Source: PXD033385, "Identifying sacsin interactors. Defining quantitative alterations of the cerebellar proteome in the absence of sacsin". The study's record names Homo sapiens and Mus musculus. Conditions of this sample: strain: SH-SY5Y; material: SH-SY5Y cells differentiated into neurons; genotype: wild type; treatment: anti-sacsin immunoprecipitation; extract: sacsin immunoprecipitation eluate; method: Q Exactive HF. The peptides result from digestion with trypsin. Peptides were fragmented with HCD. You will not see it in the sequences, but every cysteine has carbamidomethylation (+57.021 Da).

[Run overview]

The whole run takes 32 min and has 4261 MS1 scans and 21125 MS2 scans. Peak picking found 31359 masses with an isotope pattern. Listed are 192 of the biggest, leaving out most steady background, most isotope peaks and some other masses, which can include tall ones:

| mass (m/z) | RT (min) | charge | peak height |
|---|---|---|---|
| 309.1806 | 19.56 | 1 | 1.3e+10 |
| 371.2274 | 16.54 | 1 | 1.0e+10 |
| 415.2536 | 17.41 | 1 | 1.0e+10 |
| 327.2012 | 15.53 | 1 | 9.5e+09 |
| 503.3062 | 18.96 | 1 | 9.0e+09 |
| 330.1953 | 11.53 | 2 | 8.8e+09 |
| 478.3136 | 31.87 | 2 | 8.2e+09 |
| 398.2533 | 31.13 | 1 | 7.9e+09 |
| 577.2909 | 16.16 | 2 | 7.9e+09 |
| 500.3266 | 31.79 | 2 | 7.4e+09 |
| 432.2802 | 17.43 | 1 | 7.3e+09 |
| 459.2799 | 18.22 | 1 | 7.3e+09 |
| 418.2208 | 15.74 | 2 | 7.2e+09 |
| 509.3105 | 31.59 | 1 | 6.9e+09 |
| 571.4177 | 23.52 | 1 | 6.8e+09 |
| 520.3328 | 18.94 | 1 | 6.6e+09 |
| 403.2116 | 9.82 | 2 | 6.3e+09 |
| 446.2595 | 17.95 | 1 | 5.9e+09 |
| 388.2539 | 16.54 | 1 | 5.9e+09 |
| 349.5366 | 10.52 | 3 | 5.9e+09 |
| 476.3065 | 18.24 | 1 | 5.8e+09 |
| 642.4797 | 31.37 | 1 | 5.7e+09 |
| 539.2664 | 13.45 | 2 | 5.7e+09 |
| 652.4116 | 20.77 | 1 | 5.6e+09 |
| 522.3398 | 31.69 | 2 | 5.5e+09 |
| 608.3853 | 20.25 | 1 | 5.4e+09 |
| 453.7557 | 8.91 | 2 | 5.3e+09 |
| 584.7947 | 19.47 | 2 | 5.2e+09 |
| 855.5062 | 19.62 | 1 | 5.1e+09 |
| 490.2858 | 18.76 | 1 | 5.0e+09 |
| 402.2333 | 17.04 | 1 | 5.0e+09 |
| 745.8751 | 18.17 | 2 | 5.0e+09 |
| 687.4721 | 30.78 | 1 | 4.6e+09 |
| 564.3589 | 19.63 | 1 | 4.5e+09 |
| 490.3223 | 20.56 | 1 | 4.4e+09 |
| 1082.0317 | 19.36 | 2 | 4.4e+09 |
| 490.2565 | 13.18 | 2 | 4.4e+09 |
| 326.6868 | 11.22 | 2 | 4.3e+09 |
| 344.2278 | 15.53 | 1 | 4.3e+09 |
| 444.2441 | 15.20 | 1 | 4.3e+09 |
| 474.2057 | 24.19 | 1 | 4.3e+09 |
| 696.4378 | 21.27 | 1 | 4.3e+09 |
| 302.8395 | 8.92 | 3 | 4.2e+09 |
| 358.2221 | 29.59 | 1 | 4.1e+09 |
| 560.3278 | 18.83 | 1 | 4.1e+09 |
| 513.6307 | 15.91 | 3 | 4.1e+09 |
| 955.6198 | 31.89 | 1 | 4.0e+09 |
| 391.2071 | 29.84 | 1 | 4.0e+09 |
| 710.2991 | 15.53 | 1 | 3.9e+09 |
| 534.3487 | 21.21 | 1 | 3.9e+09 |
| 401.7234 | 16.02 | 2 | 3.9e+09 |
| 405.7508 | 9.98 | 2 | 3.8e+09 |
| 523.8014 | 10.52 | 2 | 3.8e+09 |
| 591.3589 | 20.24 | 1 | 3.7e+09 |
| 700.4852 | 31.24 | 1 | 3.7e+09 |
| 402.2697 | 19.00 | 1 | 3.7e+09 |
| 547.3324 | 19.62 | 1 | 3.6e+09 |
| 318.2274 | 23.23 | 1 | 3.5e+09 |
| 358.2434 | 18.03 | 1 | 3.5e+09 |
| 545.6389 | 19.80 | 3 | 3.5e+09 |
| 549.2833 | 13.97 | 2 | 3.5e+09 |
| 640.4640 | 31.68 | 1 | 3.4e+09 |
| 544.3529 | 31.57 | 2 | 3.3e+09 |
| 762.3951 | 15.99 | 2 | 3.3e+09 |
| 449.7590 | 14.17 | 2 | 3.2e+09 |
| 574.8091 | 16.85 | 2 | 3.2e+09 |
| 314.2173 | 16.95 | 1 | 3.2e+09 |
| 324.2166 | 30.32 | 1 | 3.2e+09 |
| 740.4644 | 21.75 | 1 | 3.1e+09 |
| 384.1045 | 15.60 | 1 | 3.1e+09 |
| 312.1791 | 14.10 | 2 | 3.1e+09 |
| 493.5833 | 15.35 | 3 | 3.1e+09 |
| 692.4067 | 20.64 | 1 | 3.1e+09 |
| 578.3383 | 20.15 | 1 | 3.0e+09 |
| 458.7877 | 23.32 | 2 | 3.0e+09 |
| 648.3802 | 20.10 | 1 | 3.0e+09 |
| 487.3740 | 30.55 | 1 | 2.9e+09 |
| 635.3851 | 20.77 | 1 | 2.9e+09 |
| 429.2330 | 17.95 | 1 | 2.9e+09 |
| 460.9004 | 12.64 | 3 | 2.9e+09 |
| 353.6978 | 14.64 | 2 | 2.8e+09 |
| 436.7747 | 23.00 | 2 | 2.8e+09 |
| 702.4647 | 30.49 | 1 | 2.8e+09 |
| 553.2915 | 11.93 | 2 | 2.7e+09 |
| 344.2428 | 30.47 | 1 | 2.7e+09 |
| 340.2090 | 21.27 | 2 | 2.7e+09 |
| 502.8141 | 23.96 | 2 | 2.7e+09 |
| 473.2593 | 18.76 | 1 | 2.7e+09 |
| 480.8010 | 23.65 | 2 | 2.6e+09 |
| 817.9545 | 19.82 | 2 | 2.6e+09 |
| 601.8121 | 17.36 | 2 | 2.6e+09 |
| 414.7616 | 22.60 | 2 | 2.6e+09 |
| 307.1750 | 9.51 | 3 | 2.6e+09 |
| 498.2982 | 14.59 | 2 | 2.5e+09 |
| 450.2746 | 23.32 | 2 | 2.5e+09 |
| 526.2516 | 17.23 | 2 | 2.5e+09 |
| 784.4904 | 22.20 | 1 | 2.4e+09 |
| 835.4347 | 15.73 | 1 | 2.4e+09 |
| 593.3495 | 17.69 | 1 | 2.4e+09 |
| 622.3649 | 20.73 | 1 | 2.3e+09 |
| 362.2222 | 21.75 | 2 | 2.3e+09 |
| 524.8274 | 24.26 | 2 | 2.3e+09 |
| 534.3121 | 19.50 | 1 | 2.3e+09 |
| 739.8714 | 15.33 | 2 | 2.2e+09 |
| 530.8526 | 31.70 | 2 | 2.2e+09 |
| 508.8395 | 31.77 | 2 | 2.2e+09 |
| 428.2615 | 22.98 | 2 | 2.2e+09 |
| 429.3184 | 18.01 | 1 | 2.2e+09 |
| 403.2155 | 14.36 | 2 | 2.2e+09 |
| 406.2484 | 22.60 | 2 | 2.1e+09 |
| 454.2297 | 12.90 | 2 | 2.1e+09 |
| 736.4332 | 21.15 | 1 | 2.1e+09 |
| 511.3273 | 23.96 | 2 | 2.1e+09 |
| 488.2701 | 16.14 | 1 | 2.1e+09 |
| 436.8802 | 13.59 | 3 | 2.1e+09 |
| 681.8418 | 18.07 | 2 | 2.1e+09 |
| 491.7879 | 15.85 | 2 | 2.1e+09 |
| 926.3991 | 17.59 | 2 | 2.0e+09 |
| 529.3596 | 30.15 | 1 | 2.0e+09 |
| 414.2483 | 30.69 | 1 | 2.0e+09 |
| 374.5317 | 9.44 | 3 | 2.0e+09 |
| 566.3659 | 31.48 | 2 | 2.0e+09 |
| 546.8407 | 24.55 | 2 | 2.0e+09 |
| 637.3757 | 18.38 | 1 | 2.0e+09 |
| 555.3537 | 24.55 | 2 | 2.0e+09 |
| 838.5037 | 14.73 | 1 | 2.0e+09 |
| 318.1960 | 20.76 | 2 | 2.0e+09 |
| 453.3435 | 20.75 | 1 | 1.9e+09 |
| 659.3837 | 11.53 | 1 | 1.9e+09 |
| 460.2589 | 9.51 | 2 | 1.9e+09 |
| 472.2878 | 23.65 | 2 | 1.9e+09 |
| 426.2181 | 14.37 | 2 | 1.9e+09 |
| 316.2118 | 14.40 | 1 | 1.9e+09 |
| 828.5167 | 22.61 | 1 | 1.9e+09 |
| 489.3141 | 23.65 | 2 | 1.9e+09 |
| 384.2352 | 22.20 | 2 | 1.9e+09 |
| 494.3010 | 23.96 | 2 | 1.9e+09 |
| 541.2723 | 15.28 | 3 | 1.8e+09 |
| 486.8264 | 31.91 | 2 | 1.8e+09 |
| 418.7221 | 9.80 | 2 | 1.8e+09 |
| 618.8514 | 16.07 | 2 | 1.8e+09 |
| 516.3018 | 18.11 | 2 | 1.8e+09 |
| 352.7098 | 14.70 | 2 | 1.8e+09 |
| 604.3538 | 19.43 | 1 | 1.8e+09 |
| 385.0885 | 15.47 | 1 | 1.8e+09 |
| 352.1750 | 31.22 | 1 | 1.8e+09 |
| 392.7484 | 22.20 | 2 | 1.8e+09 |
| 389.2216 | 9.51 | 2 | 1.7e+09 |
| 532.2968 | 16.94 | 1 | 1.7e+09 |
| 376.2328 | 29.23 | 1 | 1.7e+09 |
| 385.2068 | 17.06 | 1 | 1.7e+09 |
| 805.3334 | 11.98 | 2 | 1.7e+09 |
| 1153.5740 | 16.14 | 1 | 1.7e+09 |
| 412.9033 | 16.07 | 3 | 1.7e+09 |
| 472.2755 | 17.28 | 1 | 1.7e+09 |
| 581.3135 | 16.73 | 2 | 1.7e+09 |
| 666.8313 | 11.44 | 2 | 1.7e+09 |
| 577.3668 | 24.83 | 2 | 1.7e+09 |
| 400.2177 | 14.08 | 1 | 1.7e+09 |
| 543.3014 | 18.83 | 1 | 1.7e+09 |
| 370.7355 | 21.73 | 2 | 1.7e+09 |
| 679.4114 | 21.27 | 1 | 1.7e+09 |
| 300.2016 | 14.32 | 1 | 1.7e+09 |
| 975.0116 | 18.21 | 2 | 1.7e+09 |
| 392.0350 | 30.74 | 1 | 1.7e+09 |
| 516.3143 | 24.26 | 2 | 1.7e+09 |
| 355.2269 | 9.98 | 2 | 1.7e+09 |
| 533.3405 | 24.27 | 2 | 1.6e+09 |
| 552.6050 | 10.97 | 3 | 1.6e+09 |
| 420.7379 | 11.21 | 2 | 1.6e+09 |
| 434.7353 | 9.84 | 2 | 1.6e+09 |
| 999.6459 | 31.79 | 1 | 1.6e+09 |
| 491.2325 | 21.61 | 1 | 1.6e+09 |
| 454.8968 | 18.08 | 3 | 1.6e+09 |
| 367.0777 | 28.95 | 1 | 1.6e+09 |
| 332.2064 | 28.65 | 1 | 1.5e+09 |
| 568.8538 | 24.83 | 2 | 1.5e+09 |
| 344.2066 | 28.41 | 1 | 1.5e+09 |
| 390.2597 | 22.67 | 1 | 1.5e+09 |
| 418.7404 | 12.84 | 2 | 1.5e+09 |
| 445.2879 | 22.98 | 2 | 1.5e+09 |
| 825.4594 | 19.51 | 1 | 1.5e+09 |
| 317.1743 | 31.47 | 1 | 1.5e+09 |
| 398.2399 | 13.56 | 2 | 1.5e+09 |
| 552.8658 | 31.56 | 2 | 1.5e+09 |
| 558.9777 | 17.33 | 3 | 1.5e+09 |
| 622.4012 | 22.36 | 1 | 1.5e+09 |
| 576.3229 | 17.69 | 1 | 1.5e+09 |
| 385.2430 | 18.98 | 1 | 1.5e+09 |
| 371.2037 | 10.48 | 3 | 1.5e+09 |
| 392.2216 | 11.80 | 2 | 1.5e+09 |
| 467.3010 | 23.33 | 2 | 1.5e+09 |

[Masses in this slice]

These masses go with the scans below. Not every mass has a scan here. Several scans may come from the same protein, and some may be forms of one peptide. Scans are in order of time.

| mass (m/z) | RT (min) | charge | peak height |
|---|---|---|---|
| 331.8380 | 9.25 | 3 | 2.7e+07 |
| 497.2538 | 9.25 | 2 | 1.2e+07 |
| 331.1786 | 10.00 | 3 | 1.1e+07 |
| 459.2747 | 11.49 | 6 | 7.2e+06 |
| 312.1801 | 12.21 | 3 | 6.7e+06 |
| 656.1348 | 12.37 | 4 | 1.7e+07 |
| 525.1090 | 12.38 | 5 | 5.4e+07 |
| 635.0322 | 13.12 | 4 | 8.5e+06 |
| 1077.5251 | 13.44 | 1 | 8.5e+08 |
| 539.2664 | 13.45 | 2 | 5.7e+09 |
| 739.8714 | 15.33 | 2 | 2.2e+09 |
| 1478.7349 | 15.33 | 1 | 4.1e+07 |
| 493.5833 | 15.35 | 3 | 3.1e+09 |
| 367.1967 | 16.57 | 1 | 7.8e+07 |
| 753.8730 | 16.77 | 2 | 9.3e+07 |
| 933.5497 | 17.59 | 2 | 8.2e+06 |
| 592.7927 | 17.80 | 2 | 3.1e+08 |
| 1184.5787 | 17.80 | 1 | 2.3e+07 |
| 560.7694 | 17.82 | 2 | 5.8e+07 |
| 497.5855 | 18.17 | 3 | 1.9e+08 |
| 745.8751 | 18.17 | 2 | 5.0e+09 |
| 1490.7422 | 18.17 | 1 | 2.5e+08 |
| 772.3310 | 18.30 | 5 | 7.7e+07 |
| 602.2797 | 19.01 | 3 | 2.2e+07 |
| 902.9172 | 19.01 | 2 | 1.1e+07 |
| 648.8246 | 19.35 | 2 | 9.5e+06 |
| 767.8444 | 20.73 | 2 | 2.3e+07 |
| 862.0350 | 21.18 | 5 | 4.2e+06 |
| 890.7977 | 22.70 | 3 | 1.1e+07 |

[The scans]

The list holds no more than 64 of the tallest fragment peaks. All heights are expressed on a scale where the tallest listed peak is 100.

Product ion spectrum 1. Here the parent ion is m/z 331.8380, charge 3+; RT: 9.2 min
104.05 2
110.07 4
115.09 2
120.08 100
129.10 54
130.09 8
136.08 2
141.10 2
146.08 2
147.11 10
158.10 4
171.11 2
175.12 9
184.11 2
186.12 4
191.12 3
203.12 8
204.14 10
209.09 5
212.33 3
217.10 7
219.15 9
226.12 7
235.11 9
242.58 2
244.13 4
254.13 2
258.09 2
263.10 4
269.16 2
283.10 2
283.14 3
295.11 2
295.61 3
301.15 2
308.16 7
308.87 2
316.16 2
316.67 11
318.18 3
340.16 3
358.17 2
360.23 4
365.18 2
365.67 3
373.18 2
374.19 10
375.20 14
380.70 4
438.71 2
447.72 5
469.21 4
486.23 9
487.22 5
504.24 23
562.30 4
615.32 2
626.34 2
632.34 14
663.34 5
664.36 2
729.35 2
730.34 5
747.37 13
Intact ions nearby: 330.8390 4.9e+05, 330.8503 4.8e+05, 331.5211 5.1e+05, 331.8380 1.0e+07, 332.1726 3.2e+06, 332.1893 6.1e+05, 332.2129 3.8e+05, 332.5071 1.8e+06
Likeliest peptide: VFDKEGNGK
Confidence: very strong
Fragment annotation: 120.08 imm. F, 129.10 y1-H2O, 504.24 y5, 632.34 y6, 375.20 y4, 747.37 y7, 316.67 y6^2, 204.14 y2, 147.11 y1, 374.19 y7^2, 235.11 internal-FD-CO, 486.23 y5-H2O, 219.15 a2, 130.09 y1-NH3, 308.16 y6-NH3^2, 447.72 y8^2, 730.34 y7-NH3, 263.10 internal-FD, 244.13 internal-DK, 186.12 y2-H2O, 365.67 y7-NH3^2, 318.18 y3, 615.32 y6-NH3, 358.17 y4-NH3, 729.35 y7-H2O, 365.18 y7-H2O^2, 373.18 internal-DKE, 438.71 y8-H2O^2, 301.15 y3-NH3

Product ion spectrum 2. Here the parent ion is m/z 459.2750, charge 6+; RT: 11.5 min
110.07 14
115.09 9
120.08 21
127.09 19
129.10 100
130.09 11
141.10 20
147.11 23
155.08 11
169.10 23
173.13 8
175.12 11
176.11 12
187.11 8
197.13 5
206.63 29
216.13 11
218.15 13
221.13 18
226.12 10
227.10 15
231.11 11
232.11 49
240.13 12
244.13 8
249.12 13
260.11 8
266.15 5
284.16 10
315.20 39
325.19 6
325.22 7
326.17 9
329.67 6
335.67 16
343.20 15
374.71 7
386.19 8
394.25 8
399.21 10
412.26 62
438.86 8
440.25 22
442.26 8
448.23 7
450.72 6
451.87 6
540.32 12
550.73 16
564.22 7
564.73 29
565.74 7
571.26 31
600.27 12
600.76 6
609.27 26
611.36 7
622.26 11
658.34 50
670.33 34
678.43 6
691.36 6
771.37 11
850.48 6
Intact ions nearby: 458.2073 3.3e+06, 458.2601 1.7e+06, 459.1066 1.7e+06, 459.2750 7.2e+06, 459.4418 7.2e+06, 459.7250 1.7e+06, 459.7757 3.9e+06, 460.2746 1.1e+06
Likeliest peptide: KDVPVKKPAGPSISKPAAKPAAAGAPPAK selected as M+1
Confidence: strong
Fragment annotation: 129.10 y1-H2O, 412.26 y4, 315.20 y3, 206.63 y4^2, 147.11 y1, 440.25 b4, 550.73 precursor^5, 343.20 b3, 227.10 b2-NH3, 218.15 y2, 540.32 y6, 240.13 internal-PAA, 216.13 a2, 130.09 y1-NH3, 226.12 b2-H2O, 326.17 b3-NH3, 394.25 y4-H2O, 244.13 b2, 325.22 internal-PVK, 325.19 b3-H2O, 850.48 y10, 266.15 internal-APP

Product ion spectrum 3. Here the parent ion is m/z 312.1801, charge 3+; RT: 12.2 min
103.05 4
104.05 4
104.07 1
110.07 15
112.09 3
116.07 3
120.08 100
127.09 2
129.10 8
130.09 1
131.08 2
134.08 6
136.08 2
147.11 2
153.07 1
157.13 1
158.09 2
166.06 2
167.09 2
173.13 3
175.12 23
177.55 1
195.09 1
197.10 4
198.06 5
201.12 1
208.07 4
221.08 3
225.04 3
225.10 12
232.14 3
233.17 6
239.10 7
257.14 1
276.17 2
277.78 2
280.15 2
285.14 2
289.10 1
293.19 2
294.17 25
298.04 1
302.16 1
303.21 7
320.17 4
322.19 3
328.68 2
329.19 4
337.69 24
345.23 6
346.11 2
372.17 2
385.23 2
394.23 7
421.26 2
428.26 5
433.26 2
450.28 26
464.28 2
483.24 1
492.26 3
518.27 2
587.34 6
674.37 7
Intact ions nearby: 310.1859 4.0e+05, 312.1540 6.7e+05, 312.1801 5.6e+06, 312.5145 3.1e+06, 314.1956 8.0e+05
Likeliest peptide: FLSHFKR
Confidence: very strong
Fragment annotation: 120.08 imm. F, 450.28 y3, 294.17 y4^2, 337.69 y5^2, 175.12 y1, 110.07 imm. H, 225.10 internal-SH, 394.23 y6^2, 303.21 y2, 674.37 y5, 587.34 y4, 233.17 a2, 197.10 internal-SH-CO, 173.13 internal-LS-CO, 112.09 imm. R-NH3, 158.09 y1-NH3, 328.68 y5-H2O^2, 372.17 internal-SHF, 285.14 internal-HF, 433.26 y3-NH3, 385.23 y6-H2O^2, 276.17 internal-FK, 201.12 internal-LS, 257.14 internal-HF-CO

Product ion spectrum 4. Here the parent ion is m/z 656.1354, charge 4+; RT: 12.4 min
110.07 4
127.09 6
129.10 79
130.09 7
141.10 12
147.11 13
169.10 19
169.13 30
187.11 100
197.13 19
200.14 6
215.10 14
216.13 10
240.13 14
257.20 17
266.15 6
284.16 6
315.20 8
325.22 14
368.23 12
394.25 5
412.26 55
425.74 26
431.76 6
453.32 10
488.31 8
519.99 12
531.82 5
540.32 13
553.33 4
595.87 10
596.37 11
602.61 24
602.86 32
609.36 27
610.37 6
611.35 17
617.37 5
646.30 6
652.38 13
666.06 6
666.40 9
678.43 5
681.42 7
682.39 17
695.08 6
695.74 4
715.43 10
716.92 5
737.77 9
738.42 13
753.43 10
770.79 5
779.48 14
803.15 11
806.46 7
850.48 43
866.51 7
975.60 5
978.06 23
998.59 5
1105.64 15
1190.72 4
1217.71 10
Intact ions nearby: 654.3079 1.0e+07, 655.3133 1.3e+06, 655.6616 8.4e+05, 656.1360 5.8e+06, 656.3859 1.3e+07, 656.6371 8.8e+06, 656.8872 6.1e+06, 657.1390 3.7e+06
Likeliest peptide: DVPVKKPAGPSISKPAAKPAAAGAPPAK
Confidence: very strong
Fragment annotation: 187.11 a2, 129.10 y1-H2O, 412.26 y4, 850.48 y10, 602.86 y26^4 iso1, 169.13 internal-VP-CO, 609.36 y14^2, 425.74 y10^2, 602.61 y26^4, 978.06 y22^2, 197.13 internal-VP, 169.10 internal-PA, 257.20 internal-KK, 682.39 y8, 611.35 y7, 1105.64 b24^2, 325.22 internal-PVK, 215.10 b2, 240.13 internal-PAA, 147.11 y1, 652.38 y22^3, 540.32 y6, 368.23 internal-KPAA, 141.10 internal-PA-CO, 803.15 y26^3, 453.32 internal-PVKK, 1217.71 y14, 216.13 internal-SK, 753.43 y9, 737.77 y24^3, 315.20 y3, 130.09 y1-NH3, 266.15 internal-APP, 695.08 y23^3, 200.14 y2-H2O, 284.16 a3, 394.25 y4-H2O, 716.92 y16^2, 770.79 y25^3

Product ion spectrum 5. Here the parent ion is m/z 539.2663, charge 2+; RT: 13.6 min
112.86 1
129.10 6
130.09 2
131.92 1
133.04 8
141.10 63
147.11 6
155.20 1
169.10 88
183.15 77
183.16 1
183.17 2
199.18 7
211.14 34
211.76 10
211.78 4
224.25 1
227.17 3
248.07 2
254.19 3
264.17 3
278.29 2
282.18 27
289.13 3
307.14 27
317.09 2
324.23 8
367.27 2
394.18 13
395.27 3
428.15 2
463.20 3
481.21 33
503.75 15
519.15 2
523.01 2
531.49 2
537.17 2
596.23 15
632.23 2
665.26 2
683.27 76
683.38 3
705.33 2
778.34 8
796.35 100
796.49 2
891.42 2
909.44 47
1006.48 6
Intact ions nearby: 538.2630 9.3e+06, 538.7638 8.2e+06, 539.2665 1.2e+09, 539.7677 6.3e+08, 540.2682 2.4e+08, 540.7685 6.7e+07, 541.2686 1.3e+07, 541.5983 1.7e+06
Likeliest peptide: APILSDSSCK
Confidence: very strong
Fragment annotation: 796.35 y7, 169.10 b2, 183.15 internal-PI-CO, 683.27 y6, 141.10 a2, 909.44 y8, 211.14 internal-PI, 481.21 y4, 307.14 y2, 282.18 b3, 503.75 y9^2, 596.23 y5, 394.18 y3, 324.23 internal-PIL, 133.04 imm. C(cam), 778.34 y7-H2O, 199.18 internal-IL-CO, 147.11 y1, 129.10 y1-H2O, 289.13 y2-H2O, 254.19 a3, 395.27 b4, 264.17 b3-H2O, 463.20 y4-H2O, 227.17 internal-IL, 130.09 y1-NH3, 665.26 y6-H2O, 891.42 y8-H2O, 367.27 a4, 248.07 internal-SC

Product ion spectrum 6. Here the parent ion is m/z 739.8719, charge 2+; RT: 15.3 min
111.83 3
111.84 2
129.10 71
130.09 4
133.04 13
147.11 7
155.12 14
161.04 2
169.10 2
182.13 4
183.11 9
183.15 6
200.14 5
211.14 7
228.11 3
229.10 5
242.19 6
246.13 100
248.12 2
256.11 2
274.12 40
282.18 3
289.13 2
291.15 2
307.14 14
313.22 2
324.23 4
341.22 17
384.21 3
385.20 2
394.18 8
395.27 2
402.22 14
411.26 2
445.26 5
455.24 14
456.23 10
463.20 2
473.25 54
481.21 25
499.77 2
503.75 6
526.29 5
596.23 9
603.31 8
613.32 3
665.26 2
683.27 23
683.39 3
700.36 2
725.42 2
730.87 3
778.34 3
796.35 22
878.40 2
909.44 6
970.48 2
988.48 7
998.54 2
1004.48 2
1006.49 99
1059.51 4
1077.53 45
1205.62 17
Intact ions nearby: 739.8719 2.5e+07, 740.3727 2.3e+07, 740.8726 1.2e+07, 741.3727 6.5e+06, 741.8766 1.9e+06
Relative to scan 5, this peptide measures about 401.21 Da heavier. Recurring here: that scan's y2, y3, y4, y5, y6, y7, y8 and y9^2. Shifted by that mass: scan 5's b3 to 683.39 (b6 here).
Likeliest peptide: CLKAPILSDSSCK
Confidence: very strong
Fragment annotation: 246.13 a2, 1006.49 y9, 129.10 y1-H2O, 473.25 b4, 1077.53 y10, 274.12 b2, 481.21 y4, 683.27 y6, 796.35 y7, 1205.62 y11, 402.22 b3, 455.24 b4-H2O, 307.14 y2, 133.04 a1, 456.23 b4-NH3, 596.23 y5, 394.18 y3, 603.31 y11^2, 147.11 y1, 211.14 internal-PI, 988.48 y9-H2O, 183.15 internal-PI-CO, 242.19 internal-LK, 503.75 y9^2, 909.44 y8, 445.26 a4, 526.29 internal-PILSD, 200.14 internal-KA, 324.23 internal-PIL, 130.09 y1-NH3, 1059.51 y10-H2O, 730.87 precursor-H2O^2, 282.18 internal-API, 613.32 internal-PILSDS, 384.21 b3-H2O, 683.39 b6, 778.34 y7-H2O, 289.13 y2-H2O, 169.10 internal-AP, 998.54 b9, 256.11 b2-H2O, 395.27 internal-APIL, 463.20 y4-H2O, 313.22 internal-LKA, 665.26 y6-H2O, 499.77 b9^2, 411.26 internal-PILS

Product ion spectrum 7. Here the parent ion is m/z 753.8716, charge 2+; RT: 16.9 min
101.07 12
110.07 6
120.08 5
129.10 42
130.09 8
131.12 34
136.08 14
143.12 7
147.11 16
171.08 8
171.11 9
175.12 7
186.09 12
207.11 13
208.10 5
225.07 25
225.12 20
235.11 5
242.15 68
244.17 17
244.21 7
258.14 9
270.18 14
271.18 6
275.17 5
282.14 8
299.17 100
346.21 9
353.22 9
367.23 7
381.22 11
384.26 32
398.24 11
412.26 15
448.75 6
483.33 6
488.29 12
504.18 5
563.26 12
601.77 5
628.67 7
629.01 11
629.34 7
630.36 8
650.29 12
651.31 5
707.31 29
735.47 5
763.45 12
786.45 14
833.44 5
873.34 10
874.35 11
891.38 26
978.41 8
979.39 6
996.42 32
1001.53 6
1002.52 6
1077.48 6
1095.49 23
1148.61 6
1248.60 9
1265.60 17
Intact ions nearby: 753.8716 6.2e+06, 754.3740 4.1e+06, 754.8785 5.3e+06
Likeliest peptide: LQGIVSW(ox)GSGCAQK
Confidence: moderate
Fragment annotation: 299.17 b3, 242.15 b2, 129.10 y1-H2O, 384.26 a4, 996.42 y9, 707.31 y7, 891.38 y8-H2O, 1095.49 y10, 225.12 b2-NH3, 1265.60 y12, 147.11 y1, 412.26 b4, 270.18 internal-GIV, 650.29 y6, 101.07 imm. Q, 563.26 y5, 186.09 internal-QG, 398.24 internal-QGIV, 171.11 internal-GI, 258.14 y2-NH3, 346.21 y3, 282.14 b3-NH3, 978.41 y9-H2O, 130.09 y1-NH3, 143.12 internal-GI-CO, 1077.48 y10-H2O, 979.39 y9-NH3, 271.18 a3, 275.17 y2

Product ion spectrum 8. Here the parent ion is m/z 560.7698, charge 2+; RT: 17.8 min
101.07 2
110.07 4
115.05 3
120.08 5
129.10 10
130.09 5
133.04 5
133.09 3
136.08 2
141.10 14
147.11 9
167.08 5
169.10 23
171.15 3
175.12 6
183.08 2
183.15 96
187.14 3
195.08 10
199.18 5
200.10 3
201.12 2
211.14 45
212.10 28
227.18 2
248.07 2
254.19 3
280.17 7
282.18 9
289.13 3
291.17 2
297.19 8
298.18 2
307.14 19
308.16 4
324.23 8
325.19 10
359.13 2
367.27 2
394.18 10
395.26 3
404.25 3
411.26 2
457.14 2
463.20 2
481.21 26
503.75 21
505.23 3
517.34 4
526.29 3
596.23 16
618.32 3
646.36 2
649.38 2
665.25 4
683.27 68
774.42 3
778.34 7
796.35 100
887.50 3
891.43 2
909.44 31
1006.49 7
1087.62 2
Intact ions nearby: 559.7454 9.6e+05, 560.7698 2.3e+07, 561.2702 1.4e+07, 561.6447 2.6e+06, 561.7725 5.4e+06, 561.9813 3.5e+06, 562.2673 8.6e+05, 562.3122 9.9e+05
Against scan 5, the neutral mass is about 43.01 Da heavier. The peaks in common include that scan's y2, y3, y4, y5, y6, y7, y8 and y9^2. Shifted by that mass: that scan's b2 to 212.10, b3 to 325.19.
Likeliest peptide: (carb)-APILSDSSCK
Confidence: moderate
Fragment annotation: 796.35 y7, 183.15 internal-PI-CO, 683.27 y6, 211.14 internal-PI, 909.44 y8, 212.10 b2, 481.21 y4, 503.75 y9^2, 307.14 y2, 596.23 y5, 325.19 b3, 394.18 y3, 129.10 y1-H2O, 147.11 y1, 324.23 internal-PIL, 297.19 a3, 1006.49 y9, 778.34 y7-H2O, 199.18 internal-IL-CO, 130.09 y1-NH3, 133.04 imm. C(cam), 665.25 y6-H2O, 289.13 y2-H2O, 115.05 b1, 526.29 internal-PILSD, 891.43 y8-H2O, 227.18 internal-IL, 411.26 internal-PILS, 463.20 y4-H2O, 248.07 internal-SC, 201.12 internal-LS

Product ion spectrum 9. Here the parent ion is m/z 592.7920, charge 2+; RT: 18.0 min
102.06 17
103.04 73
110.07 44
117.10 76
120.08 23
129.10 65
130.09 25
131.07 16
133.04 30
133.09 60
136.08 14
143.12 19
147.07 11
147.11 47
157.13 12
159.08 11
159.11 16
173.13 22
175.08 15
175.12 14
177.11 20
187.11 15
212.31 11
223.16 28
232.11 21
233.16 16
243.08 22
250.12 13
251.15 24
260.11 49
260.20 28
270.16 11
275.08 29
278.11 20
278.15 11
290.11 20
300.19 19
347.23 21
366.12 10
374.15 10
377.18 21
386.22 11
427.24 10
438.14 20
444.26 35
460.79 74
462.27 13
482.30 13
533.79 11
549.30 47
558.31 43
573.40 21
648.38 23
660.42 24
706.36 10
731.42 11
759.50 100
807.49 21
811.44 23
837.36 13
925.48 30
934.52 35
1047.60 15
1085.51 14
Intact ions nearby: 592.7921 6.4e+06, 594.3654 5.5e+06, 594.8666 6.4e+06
Likeliest peptide: VCNYVSW(ox)IK
Confidence: strong
Fragment annotation: 129.10 y1-H2O, 260.11 b2, 549.30 y4, 147.11 y1, 444.26 y3-H2O, 925.48 y7, 133.04 imm. C(cam), 260.20 y2, 130.09 y1-NH3, 811.44 y6, 648.38 y5, 232.11 a2, 377.18 internal-NYV, 438.14 internal-CNY, 1085.51 y8, 136.08 imm. Y, 462.27 y3, 374.15 b3

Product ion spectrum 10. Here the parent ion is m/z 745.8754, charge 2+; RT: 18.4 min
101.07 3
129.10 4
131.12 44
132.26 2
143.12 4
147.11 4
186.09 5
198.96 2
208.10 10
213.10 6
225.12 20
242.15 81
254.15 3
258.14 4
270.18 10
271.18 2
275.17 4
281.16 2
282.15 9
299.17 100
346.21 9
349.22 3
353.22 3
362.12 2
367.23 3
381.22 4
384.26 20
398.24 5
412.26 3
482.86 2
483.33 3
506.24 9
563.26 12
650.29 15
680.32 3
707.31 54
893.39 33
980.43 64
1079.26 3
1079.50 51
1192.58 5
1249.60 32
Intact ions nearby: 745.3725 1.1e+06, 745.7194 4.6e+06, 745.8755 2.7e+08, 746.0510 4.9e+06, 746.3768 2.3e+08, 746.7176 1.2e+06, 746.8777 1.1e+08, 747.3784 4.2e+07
Likeliest peptide: LQGIVSWGSGCAQK
Confidence: very strong
Fragment annotation: 299.17 b3, 242.15 b2, 980.43 y9, 707.31 y7, 1079.50 y10, 893.39 y8, 1249.60 y12, 225.12 b2-NH3, 384.26 a4, 650.29 y6, 563.26 y5, 270.18 internal-GIV, 282.15 b3-NH3, 346.21 y3, 506.24 y4, 186.09 internal-QG, 1192.58 y11, 398.24 internal-QGIV, 147.11 y1, 258.14 y2-NH3, 275.17 y2, 129.10 y1-H2O, 412.26 b4, 680.32 y13-H2O^2, 101.07 imm. Q, 271.18 a3, 362.12 internal-GSGC, 281.16 b3-H2O

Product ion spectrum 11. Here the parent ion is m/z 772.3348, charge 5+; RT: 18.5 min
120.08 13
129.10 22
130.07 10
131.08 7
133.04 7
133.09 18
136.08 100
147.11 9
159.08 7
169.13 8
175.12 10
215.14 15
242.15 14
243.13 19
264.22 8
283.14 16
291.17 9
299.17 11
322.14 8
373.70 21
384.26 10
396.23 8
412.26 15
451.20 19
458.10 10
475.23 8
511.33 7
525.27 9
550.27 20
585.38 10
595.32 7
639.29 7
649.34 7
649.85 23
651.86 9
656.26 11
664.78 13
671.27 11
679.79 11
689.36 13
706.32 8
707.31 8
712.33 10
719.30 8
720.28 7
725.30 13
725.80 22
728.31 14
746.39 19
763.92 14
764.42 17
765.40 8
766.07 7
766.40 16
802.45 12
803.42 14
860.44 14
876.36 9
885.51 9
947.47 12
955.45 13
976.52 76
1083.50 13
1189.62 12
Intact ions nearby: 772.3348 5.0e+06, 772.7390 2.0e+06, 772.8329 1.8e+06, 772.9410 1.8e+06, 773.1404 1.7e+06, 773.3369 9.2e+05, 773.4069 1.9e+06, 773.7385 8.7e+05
Likeliest peptide: SAYPGQITSNM(ox)FCAGYLEGGKDSCQGDSGGPVVCSGK
Confidence: strong
Fragment annotation: 136.08 imm. Y, 129.10 y1-H2O, 373.70 y7^2, 550.27 y5, 451.20 y4, 746.39 y7, 283.14 internal-PGQ, 860.44 y9, 120.08 imm. F, 947.47 y10, 299.17 internal-GQI, 147.11 y1, 291.17 y3, 322.14 b3, 396.23 internal-PGQI, 133.04 imm. C(cam), 159.08 b2, 131.08 a2, 649.34 y6

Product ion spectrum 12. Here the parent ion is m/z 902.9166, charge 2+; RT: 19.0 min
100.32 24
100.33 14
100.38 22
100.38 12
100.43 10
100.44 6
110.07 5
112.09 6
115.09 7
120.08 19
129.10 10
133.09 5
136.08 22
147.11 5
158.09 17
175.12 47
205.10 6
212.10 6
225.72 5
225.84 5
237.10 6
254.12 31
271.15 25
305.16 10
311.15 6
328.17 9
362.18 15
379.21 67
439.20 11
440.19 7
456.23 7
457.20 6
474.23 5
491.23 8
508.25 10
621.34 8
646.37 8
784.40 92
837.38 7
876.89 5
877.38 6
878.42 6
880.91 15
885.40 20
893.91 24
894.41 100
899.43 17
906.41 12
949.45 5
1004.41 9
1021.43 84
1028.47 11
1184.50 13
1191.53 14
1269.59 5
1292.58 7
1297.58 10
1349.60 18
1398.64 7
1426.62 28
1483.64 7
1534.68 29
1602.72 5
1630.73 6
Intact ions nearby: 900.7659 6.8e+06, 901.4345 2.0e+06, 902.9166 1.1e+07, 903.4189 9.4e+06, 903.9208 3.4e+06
Likeliest peptide: NRGQGTYEDYLEGFR
Confidence: very strong
Fragment annotation: 894.41 precursor-NH3^2, 784.40 y6, 1021.43 b9, 379.21 y3, 175.12 y1, 254.12 b2-NH3, 1534.68 y13, 1426.62 b12, 271.15 b2, 893.91 precursor-H2O^2, 136.08 imm. Y, 120.08 imm. F, 1349.60 y11, 899.43 y7, 158.09 y1-NH3, 362.18 y3-NH3, 1191.53 y9, 1184.50 b10, 906.41 b8, 1028.47 y8, 1297.58 b11, 508.25 y4, 305.16 y2-NH3, 328.17 b3, 1004.41 b9-NH3, 491.23 y4-NH3, 621.34 y5, 1483.64 b13, 1398.64 a12, 1292.58 y10, 456.23 b4, 837.38 y14-NH3^2, 112.09 imm. R-NH3, 1630.73 b14, 311.15 b3-NH3, 205.10 internal-GF, 878.42 a8, 1602.72 a14, 1269.59 a11

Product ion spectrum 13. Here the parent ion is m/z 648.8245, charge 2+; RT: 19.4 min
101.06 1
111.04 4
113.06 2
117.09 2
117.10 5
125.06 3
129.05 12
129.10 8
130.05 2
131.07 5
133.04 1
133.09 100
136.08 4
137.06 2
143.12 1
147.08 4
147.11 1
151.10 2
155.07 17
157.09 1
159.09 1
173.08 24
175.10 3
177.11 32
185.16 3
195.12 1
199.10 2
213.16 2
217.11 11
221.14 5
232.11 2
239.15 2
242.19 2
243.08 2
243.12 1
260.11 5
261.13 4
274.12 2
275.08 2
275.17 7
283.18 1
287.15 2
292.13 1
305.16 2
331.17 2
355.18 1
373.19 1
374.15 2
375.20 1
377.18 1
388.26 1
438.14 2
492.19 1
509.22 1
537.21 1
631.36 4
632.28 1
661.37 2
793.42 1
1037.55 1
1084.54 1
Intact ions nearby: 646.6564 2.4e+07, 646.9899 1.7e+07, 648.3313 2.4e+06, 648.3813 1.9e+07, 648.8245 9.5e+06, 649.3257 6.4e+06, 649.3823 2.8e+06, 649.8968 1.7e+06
Relative to scan 9, this peptide measures about 112.06 Da heavier. The peaks in common include scan 9's b2 and b3. Shifted by that mass: scan 9's y4 to 661.37 (y5 here), y7 to 1037.55 (y8 here).
Likeliest peptide: VCNYVSWIKQ
Confidence: strong
Fragment annotation: 275.17 y2, 260.11 b2, 136.08 imm. Y, 147.08 y1, 661.37 y5, 374.15 b3, 232.11 a2, 130.05 y1-NH3, 537.21 b4, 133.04 imm. C(cam), 159.09 imm. W, 388.26 y3, 1037.55 y8, 509.22 a4

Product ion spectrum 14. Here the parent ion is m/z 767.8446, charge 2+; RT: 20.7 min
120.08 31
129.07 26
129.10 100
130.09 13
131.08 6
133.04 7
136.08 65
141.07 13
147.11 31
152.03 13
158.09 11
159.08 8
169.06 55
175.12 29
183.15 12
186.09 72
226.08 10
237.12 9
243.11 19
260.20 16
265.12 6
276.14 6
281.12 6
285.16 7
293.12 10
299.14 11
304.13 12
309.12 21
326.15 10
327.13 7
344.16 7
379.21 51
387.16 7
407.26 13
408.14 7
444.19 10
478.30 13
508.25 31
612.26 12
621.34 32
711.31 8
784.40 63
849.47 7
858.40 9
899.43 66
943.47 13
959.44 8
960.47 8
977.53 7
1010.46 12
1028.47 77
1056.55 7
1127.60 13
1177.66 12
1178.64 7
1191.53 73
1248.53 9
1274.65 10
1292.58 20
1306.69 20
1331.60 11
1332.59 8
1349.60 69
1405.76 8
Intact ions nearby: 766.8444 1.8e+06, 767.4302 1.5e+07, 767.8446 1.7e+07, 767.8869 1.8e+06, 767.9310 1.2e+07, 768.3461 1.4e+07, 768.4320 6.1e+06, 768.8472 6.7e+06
Relative to scan 12, the neutral mass is about 270.14 Da lighter. Shared peaks include that scan's y4, y5, y6, y7, y8, y9, y10 and y11. Moved by the same mass: that scan's b4 to 186.09 (b2 here).
Likeliest peptide: GQGTYEDYLEGFR
Confidence: very strong
Fragment annotation: 1028.47 y8, 1191.53 y9, 186.09 b2, 1349.60 y11, 899.43 y7, 136.08 imm. Y, 784.40 y6, 169.06 b2-NH3, 379.21 y3, 621.34 y5, 508.25 y4, 120.08 imm. F, 175.12 y1, 1292.58 y10, 243.11 b3, 141.07 internal-GT-H2O, 1010.46 y8-H2O, 1331.60 y11-H2O, 158.09 a2, 226.08 b3-NH3, 326.15 b4-H2O, 293.12 internal-YE, 237.12 internal-TY-CO, 1332.59 y11-NH3, 159.08 internal-GT, 408.14 internal-YED, 344.16 b4, 327.13 b4-NH3, 265.12 internal-TY, 131.08 internal-GT-CO
Apparently also in the isolation window: KVESLQEEIAFLK, 2+, precursor 767.43. Ions: 147.11 y1, 260.20 y2, 407.26 y3, 478.30 y4, 849.47 y7, 943.47 b8, 977.53 y8, 1127.60 b10, 1306.69 y11, 1405.76 y12

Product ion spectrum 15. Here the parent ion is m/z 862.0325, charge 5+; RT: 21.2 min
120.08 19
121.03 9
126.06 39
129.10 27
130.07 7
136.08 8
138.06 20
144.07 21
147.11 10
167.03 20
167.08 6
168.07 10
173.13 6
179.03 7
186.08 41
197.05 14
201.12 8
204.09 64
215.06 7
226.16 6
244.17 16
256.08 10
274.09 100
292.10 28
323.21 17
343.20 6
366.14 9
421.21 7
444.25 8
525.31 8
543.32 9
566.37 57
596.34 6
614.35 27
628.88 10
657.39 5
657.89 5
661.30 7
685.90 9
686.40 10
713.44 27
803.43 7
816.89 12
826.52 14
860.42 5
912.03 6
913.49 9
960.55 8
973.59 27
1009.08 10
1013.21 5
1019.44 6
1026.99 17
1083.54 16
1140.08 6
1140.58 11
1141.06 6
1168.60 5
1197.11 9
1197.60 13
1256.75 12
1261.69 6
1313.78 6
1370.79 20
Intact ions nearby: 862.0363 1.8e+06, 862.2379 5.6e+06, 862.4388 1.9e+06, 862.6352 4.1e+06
Likeliest peptide: unidentified

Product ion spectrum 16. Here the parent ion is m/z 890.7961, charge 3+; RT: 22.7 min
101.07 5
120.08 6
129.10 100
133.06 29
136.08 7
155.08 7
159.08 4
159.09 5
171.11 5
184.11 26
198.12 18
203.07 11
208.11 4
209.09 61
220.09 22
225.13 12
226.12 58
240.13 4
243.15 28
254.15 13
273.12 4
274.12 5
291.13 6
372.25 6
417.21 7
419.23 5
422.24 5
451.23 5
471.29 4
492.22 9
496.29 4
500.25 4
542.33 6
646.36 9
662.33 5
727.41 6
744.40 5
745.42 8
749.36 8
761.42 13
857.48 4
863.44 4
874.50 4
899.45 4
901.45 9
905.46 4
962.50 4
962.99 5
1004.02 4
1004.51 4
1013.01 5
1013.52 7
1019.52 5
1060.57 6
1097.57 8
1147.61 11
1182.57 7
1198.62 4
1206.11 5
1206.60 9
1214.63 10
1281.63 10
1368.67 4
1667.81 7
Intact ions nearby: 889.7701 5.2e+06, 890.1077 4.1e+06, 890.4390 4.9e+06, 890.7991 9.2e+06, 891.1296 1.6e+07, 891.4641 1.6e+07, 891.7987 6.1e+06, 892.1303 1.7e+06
Likeliest peptide: NKPGVYTKVCNYVSWIKQTIASN
Confidence: strong
Fragment annotation: 226.12 b2-NH3, 133.06 y1, 243.15 b2, 220.09 y2, 761.42 y7, 254.15 internal-PGV, 225.13 b2-H2O, 1147.61 b10, 203.07 y2-NH3, 1214.63 y21^2, 646.36 internal-PGVYTK, 136.08 imm. Y, 417.21 internal-PGVY, 291.13 y3, 1060.57 y9, 1206.11 y21-NH3^2, 159.09 imm. W, 744.40 y7-NH3, 101.07 imm. Q, 1019.52 b17^2, 857.48 y8-NH3, 874.50 y8, 471.29 internal-IKQT, 273.12 y3-H2O, 240.13 b5-NH3^2, 496.29 b5

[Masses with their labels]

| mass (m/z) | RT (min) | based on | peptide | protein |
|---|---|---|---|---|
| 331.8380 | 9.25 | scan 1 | VFDKEGNGK | MYL6B |
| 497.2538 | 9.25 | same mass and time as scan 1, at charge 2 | VFDKEGNGK | MYL6B |
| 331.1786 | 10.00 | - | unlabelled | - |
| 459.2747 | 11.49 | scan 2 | KDVPVKKPAGPSISKPAAKPAAAGAPPAK selected as M+1 | MYL6B |
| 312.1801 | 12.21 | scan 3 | FLSHFKR | FLII |
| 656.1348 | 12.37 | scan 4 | DVPVKKPAGPSISKPAAKPAAAGAPPAK | MYL6B |
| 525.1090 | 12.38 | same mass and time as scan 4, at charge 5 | DVPVKKPAGPSISKPAAKPAAAGAPPAK | MYL6B |
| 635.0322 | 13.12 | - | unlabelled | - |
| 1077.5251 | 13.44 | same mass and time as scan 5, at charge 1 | APILSDSSCK | PRSS1 of Bos taurus, a contaminant |
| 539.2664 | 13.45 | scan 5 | APILSDSSCK | PRSS1 of Bos taurus, a contaminant |
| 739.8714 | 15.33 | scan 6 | CLKAPILSDSSCK | PRSS1 of Bos taurus, a contaminant |
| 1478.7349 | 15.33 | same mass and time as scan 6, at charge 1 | CLKAPILSDSSCK | PRSS1 of Bos taurus, a contaminant |
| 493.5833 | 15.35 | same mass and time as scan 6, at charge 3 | CLKAPILSDSSCK | PRSS1 of Bos taurus, a contaminant |
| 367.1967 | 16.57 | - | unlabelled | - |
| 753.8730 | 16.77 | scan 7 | LQGIVSW(ox)GSGCAQK (uncertain) | PRSS1 of Bos taurus, a contaminant, if the peptide is right |
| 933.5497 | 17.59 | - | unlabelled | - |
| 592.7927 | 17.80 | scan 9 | VCNYVSW(ox)IK | PRSS1 of Bos taurus, a contaminant |
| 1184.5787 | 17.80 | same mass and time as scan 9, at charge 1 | VCNYVSW(ox)IK | PRSS1 of Bos taurus, a contaminant |
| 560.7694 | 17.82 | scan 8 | (carb)-APILSDSSCK (uncertain) | PRSS1 of Bos taurus, a contaminant, if the peptide is right |
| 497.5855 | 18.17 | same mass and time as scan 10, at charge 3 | LQGIVSWGSGCAQK | PRSS1 of Bos taurus, a contaminant |
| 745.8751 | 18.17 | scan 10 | LQGIVSWGSGCAQK | PRSS1 of Bos taurus, a contaminant |
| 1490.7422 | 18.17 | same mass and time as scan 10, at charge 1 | LQGIVSWGSGCAQK | PRSS1 of Bos taurus, a contaminant |
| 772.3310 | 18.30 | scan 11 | SAYPGQITSNM(ox)FCAGYLEGGKDSCQGDSGGPVVCSGK | PRSS1 of Bos taurus, a contaminant |
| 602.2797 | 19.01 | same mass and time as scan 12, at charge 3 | NRGQGTYEDYLEGFR | MYL6B |
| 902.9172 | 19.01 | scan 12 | NRGQGTYEDYLEGFR | MYL6B |
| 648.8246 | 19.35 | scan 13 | VCNYVSWIKQ | PRSS1 of Bos taurus, a contaminant |
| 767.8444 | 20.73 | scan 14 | GQGTYEDYLEGFR | MYL6B |
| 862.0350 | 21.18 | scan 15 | unlabelled | - |
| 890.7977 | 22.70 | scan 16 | NKPGVYTKVCNYVSWIKQTIASN | PRSS1 of Bos taurus, a contaminant |

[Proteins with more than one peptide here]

- Scans 1, 2, 4, 12 and 14: 5 peptides of Myosin light chain 6B (MYL6B, P14649). These scans cover residues 5-33 and 137-160 of its 208 residues.
- Scans 5, 6, 9, 10, 11, 13 and 16: 7 peptides of Serine protease 1 (PRSS1, P00760, Bos taurus), a common contaminant. These scans cover residues 160-246 of its 246 residues. Scans 7 and 8 may belong here too.